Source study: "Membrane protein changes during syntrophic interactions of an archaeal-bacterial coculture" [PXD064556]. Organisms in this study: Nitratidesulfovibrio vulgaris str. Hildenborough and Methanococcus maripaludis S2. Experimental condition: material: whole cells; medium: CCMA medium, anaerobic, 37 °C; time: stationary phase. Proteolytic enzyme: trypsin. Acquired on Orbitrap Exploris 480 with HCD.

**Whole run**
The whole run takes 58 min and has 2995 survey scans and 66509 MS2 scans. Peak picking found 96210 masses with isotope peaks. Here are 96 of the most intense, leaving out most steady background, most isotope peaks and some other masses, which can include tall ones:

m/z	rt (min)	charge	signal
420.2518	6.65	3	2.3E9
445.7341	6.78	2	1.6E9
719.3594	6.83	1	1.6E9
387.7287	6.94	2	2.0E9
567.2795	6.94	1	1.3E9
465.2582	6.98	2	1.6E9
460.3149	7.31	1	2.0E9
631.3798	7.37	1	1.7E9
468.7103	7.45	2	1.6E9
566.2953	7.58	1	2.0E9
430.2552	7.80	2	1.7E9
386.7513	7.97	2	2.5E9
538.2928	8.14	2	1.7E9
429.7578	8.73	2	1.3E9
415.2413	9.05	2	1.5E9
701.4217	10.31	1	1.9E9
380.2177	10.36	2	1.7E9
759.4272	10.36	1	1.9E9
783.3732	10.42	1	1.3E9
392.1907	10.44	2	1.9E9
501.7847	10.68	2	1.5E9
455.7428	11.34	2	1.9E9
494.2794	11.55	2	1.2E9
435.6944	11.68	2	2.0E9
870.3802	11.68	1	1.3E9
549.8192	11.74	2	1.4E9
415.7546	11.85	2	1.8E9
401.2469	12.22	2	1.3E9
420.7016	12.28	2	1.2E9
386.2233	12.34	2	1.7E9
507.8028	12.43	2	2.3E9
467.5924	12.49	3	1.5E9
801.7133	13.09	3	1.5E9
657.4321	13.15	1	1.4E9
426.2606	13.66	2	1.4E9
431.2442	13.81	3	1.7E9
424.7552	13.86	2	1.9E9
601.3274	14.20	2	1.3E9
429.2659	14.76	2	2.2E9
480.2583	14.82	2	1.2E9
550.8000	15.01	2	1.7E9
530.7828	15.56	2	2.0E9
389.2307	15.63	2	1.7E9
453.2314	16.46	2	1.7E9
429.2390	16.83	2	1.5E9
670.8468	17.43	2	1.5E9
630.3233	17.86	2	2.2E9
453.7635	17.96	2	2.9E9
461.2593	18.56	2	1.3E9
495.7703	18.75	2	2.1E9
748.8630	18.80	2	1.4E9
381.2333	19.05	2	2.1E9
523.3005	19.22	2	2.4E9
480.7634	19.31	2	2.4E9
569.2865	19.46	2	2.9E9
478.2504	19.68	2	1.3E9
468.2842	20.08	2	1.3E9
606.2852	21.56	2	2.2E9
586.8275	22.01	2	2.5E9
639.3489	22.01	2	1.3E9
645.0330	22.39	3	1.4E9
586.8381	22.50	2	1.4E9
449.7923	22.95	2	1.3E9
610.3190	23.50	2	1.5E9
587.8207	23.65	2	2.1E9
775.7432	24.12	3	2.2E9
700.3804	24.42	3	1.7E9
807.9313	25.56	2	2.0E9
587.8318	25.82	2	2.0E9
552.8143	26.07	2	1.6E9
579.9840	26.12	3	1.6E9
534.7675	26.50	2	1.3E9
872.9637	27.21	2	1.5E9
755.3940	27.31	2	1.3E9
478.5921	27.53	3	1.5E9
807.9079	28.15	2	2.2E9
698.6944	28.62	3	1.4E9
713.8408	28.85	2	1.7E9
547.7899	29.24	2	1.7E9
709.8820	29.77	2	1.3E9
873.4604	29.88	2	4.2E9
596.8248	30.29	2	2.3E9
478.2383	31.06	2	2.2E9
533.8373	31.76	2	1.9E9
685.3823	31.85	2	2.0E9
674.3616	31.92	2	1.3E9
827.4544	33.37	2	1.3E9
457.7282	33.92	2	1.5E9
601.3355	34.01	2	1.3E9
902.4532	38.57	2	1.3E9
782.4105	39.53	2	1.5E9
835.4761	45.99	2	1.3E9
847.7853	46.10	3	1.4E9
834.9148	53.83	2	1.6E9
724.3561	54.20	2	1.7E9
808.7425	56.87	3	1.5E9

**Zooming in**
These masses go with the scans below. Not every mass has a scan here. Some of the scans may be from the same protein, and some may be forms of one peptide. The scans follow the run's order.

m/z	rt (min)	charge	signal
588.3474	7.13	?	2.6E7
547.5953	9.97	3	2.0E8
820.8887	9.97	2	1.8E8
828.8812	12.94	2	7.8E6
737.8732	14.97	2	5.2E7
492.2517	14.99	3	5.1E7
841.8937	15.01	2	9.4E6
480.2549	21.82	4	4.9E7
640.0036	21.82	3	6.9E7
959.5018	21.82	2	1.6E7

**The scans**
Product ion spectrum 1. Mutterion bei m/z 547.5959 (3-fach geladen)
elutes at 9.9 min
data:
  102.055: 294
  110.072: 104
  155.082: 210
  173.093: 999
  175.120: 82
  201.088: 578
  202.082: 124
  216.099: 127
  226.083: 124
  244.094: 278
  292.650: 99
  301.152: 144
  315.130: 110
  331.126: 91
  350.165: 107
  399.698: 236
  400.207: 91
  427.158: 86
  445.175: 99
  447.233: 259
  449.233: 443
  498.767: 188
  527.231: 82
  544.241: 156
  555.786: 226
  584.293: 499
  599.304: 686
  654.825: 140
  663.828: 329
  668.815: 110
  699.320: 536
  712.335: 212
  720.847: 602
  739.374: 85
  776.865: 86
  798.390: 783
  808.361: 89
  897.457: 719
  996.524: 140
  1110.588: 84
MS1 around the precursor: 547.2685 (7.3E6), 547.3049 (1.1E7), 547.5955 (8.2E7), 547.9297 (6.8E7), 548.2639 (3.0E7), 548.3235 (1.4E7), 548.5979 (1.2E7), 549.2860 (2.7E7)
Top hit: AENESNVVVDHGQSR
Match confidence: 99%
Protein: UPF0324 membrane protein DVU_0943 (DVU_0943, Q72DI6, Nitratidesulfovibrio vulgaris)
Peaks accounted for: Imm-E 102.055, Imm-H 110.072, a2 173.093, y1 175.120, b2 201.088, internal SN 202.082, internal QS 216.099, internal EN-H2O 226.083, internal EN 244.094, y5²⁺ 292.650, internal SNV 301.152, b3 315.130, internal NES 331.126, y6²⁺ 350.165, y7²⁺ 399.698, y4 447.233, y8²⁺ 449.233, y9²⁺ 498.767, y10²⁺ 555.786, y5 584.293, y11²⁺ 599.304, y12-H2O²⁺ 654.825, y12²⁺ 663.828, y6 699.320, y13-NH3²⁺ 712.335, y13²⁺ 720.847, y7 798.390, y8 897.457, y9 996.524

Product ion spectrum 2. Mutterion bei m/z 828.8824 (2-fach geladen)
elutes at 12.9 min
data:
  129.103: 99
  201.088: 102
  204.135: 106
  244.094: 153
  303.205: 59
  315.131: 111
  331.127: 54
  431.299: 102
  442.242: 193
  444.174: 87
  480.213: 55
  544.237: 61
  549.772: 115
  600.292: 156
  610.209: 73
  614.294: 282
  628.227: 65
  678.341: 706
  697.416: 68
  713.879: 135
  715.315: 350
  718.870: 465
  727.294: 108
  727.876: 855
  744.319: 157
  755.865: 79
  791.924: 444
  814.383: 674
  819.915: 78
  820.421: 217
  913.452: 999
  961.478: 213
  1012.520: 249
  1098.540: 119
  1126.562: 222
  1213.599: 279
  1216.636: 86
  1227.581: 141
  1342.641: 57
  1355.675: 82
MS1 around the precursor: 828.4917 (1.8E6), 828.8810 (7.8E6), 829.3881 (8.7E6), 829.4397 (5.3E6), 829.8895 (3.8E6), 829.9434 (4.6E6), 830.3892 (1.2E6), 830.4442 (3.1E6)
Against scan 1, the neutral mass is about 15.98 Da heavier. The peaks in common include that scan's b2 and b3. Moved by the same mass: scan 1's y6 to 715.315, y7 to 814.383, y8 to 913.452, y9 to 1012.520.
Top hit: AENESNVVVDH(ox)GQSR
Match confidence: 70%
Protein: UPF0324 membrane protein DVU_0943 (DVU_0943, Q72DI6, Nitratidesulfovibrio vulgaris), if the peptide is right
Peaks accounted for: b2 201.088, internal EN 244.094, b3 315.131, internal NES 331.127, b4 444.174, y5 600.292, b6-NH3 628.227, y6 715.315, b7-NH3 727.294, b7 744.319, y7 814.383, y8 913.452, y9 1012.520, y10 1126.562, y11 1213.599, y12 1342.641

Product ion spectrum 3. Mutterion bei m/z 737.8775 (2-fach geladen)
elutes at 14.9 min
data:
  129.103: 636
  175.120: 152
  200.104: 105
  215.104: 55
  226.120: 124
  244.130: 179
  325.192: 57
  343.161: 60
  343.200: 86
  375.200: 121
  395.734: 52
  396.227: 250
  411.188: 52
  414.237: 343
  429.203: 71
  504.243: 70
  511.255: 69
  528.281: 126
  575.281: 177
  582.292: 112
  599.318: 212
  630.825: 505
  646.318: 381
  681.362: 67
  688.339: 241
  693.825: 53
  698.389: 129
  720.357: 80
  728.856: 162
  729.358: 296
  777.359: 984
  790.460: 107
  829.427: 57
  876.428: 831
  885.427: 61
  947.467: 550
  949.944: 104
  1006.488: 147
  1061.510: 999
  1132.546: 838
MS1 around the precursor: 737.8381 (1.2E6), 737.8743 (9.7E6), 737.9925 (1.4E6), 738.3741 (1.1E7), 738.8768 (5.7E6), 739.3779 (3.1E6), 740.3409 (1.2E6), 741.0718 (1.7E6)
Top hit: VDKANAVMAAEAER
Match confidence: 99%
Protein: UPF0324 membrane protein DVU_0943 (DVU_0943, Q72DI6, Nitratidesulfovibrio vulgaris)
Peaks accounted for: y1 175.120, b2 215.104, internal DK 244.130, b3-H2O 325.192, internal AAEA 343.161, b3 343.200, y3 375.200, b4-H2O 396.227, b4 414.237, y4 504.243, b5-NH3 511.255, b5 528.281, y5 575.281, b6-NH3 582.292, b6 599.318, y12²⁺ 630.825, y6 646.318, b7-NH3 681.362, y13²⁺ 688.339, b7 698.389, p-NH3²⁺ 729.358, y7 777.359, b8 829.427, y8 876.428, y9 947.467, y10 1061.510, y11 1132.546

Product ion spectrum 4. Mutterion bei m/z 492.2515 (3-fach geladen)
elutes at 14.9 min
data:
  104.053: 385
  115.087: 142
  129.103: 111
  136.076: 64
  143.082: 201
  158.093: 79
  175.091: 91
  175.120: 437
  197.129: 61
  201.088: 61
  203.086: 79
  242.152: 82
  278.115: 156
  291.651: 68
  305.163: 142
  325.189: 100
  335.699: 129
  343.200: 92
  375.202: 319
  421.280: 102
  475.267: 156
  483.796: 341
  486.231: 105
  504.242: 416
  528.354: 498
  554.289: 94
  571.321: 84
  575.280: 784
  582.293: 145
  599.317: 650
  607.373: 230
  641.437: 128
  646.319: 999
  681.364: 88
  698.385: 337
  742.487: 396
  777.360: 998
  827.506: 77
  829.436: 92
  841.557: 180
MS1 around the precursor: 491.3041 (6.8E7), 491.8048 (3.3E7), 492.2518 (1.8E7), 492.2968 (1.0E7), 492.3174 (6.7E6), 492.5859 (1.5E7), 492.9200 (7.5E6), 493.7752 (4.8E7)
The same neutral mass as scan 3, in a different charge state and at about the same time. Recurring here: that scan's b6, b7, y1, y3, y4, y5, y6 and y7.
Top hit: VDKANAVMAAEAER
Match confidence: 99%
Protein: UPF0324 membrane protein DVU_0943 (DVU_0943, Q72DI6, Nitratidesulfovibrio vulgaris)
Peaks accounted for: Imm-M 104.053, y1-NH3 158.093, internal MA-CO 175.091, y1 175.120, internal AE 201.088, internal MA 203.086, b6-NH3²⁺ 291.651, b3-H2O 325.189, b3 343.200, y3 375.202, y4-H2O 486.231, y4 504.242, a6 571.321, y5 575.280, b6-NH3 582.293, b6 599.317, y6 646.319, b7-NH3 681.364, b7 698.385, y7 777.360
Probable co-eluting peptide: AAVTIPGVKK, 2+, precursor 492.32. Ions: b2 143.082, b3 242.152, y5 528.354, y6 641.437, y7 742.487, y8 841.557

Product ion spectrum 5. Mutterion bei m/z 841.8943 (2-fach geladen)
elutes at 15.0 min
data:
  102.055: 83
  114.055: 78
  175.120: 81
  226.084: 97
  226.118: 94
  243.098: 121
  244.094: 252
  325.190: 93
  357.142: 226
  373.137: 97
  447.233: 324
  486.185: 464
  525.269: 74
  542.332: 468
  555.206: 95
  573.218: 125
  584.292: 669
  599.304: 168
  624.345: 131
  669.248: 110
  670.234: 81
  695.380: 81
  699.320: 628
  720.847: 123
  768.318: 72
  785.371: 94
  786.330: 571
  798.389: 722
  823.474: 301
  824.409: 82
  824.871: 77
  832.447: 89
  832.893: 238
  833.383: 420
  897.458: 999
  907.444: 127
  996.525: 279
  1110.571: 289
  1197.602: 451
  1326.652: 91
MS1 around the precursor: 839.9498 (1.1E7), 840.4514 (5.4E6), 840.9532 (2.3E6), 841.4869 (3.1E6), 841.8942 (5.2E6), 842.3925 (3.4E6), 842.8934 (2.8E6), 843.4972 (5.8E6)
Relative to scan 1, this peptide measures about 42.01 Da heavier. The peaks in common include that scan's y4, y5, y6, y7, y8, y9, y11²⁺ and y13²⁺. Shifted by that mass: scan 1's b2 to 243.098, b3 to 357.142.
Top hit: (ac)-AENESNVVVDHGQSR
Match confidence: 99%
Protein: UPF0324 membrane protein DVU_0943 (DVU_0943, Q72DI6, Nitratidesulfovibrio vulgaris)
Peaks accounted for: Imm-E 102.055, b1 114.055, y1 175.120, internal EN-H2O 226.084, b2 243.098, internal EN 244.094, b3 357.142, internal ENE 373.137, y4 447.233, b4 486.185, b5-H2O 555.206, b5 573.218, y5 584.292, y11²⁺ 599.304, b6-H2O 669.248, b6-NH3 670.234, y6 699.320, y13²⁺ 720.847, b7-H2O 768.318, y14²⁺ 785.371, b7 786.330, y7 798.389, p-H2O²⁺ 832.893, p-NH3²⁺ 833.383, y8 897.458, y9 996.525, y10 1110.571, y11 1197.602, y12 1326.652

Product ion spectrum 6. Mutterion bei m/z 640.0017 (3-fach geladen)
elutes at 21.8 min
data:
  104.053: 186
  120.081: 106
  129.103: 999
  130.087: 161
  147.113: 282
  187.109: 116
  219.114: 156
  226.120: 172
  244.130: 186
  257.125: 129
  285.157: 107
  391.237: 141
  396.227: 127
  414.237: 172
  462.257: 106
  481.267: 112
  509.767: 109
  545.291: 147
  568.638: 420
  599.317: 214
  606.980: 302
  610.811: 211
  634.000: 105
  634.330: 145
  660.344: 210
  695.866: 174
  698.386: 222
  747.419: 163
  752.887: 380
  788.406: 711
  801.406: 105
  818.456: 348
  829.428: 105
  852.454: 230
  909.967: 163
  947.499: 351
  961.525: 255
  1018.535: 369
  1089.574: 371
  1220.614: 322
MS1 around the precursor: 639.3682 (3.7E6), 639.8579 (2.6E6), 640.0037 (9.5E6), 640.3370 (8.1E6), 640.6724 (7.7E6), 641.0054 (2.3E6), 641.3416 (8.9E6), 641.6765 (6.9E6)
Compared with scan 3, the neutral mass is about 443.24 Da heavier. Shared peaks include that scan's b4, b6, b7 and b8. Shifted by that mass: that scan's y3 to 818.456 (y7 here), y4 to 947.499 (y8 here), y5 to 1018.535 (y9 here), y6 to 1089.574 (y10 here), y7 to 1220.614 (y11 here).
Top hit: VDKANAVMAAEAERAPFK
Match confidence: 99%
Protein: UPF0324 membrane protein DVU_0943 (DVU_0943, Q72DI6, Nitratidesulfovibrio vulgaris)
Peaks accounted for: Imm-M 104.053, Imm-F 120.081, y1-H2O 129.103, y1-NH3 130.087, y1 147.113, a2 187.109, internal DK 244.130, internal ANA 257.125, internal NAV 285.157, y3 391.237, b4-H2O 396.227, b4 414.237, y9²⁺ 509.767, y10²⁺ 545.291, y16³⁺ 568.638, b6 599.317, y17³⁺ 606.980, y11²⁺ 610.811, p-H2O³⁺ 634.000, p-NH3³⁺ 634.330, y12²⁺ 660.344, y13²⁺ 695.866, b7 698.386, y6 747.419, y14²⁺ 752.887, y15²⁺ 788.406, y7 818.456, b8 829.428, y16²⁺ 852.454, y17²⁺ 909.967, y8 947.499, y9 1018.535, y10 1089.574, y11 1220.614

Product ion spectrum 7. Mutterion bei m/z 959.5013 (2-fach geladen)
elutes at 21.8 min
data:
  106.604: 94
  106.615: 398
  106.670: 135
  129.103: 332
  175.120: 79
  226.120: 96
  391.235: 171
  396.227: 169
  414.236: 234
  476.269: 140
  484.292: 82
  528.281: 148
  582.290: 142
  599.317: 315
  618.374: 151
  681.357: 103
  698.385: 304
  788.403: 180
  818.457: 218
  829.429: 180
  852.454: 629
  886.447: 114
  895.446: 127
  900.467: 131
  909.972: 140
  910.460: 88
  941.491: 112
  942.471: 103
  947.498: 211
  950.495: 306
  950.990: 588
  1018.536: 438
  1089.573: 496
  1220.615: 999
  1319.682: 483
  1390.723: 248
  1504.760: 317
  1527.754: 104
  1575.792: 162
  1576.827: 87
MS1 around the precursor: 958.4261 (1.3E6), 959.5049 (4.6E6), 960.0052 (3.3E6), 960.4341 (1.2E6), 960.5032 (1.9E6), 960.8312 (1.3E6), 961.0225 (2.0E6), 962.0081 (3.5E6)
Same neutral mass as scan 6, in a different charge state and at about the same time. Recurring here: scan 6's y7, y8, y9, y10, y11, y15²⁺, y16²⁺ and y17²⁺.
Top hit: VDKANAVMAAEAERAPFK
Match confidence: 99%
Protein: UPF0324 membrane protein DVU_0943 (DVU_0943, Q72DI6, Nitratidesulfovibrio vulgaris)
Peaks accounted for: y1-H2O 129.103, y3 391.235, b4-H2O 396.227, b4 414.236, b5 528.281, b6-NH3 582.290, b6 599.317, y5 618.374, b7-NH3 681.357, b7 698.385, y15²⁺ 788.403, y7 818.457, b8 829.429, y16²⁺ 852.454, b17²⁺ 886.447, b9 900.467, y17²⁺ 909.972, y8 947.498, p-H2O²⁺ 950.495, p-NH3²⁺ 950.990, y9 1018.536, y10 1089.573, y11 1220.615, y12 1319.682, y13 1390.723, y14 1504.760, b15 1527.754, y15 1575.792

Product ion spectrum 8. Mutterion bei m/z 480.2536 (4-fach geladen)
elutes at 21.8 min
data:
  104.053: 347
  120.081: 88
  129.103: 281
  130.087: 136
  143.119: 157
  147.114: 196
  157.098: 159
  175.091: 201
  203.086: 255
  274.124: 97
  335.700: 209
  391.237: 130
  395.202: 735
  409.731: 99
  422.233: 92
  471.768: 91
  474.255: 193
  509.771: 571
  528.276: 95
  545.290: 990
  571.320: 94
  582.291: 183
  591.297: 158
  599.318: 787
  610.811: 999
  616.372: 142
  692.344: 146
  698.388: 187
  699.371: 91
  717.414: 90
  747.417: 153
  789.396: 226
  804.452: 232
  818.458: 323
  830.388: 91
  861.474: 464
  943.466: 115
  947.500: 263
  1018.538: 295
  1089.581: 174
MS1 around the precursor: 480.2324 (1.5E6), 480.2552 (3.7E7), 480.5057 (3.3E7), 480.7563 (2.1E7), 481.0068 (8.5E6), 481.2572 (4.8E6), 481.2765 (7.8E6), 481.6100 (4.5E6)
Same neutral mass as scan 6, in a different charge state and at about the same time. The peaks in common include that scan's y6, y7, y8, y9, y9²⁺, y10, y10²⁺ and y11²⁺.
Top hit: VDKANAVMAAEAERAPFK
Match confidence: 99%
Protein: UPF0324 membrane protein DVU_0943 (DVU_0943, Q72DI6, Nitratidesulfovibrio vulgaris)
Peaks accounted for: Imm-M 104.053, Imm-F 120.081, y1-H2O 129.103, y1-NH3 130.087, y1 147.114, internal MA-CO 175.091, internal MA 203.086, internal MAA 274.124, y3 391.237, y7²⁺ 409.731, y8²⁺ 474.255, y9²⁺ 509.771, b5 528.276, y10²⁺ 545.290, a6 571.320, b6-NH3 582.291, b17³⁺ 591.297, b6 599.318, y11²⁺ 610.811, b7 698.388, y6 747.417, y7 818.458, y8 947.500, y9 1018.538, y10 1089.581

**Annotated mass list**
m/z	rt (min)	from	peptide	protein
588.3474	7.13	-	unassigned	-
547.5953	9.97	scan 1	AENESNVVVDHGQSR	DVU_0943
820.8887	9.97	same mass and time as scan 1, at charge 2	AENESNVVVDHGQSR	DVU_0943
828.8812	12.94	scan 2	AENESNVVVDH(ox)GQSR (uncertain)	DVU_0943, if the peptide is right
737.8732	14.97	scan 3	VDKANAVMAAEAER	DVU_0943
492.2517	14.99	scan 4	VDKANAVMAAEAER	DVU_0943
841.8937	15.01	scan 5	(ac)-AENESNVVVDHGQSR	DVU_0943
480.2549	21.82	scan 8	VDKANAVMAAEAERAPFK	DVU_0943
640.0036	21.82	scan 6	VDKANAVMAAEAERAPFK	DVU_0943
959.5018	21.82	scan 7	VDKANAVMAAEAERAPFK	DVU_0943

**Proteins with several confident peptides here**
- Scans 1, 3, 4, 5, 6, 7 and 8: 3 peptides of UPF0324 membrane protein DVU_0943 (DVU_0943, Q72DI6, Nitratidesulfovibrio vulgaris). These scans cover residues 2-16 and 55-72 of its 579 residues. Scan 2 may belong here too.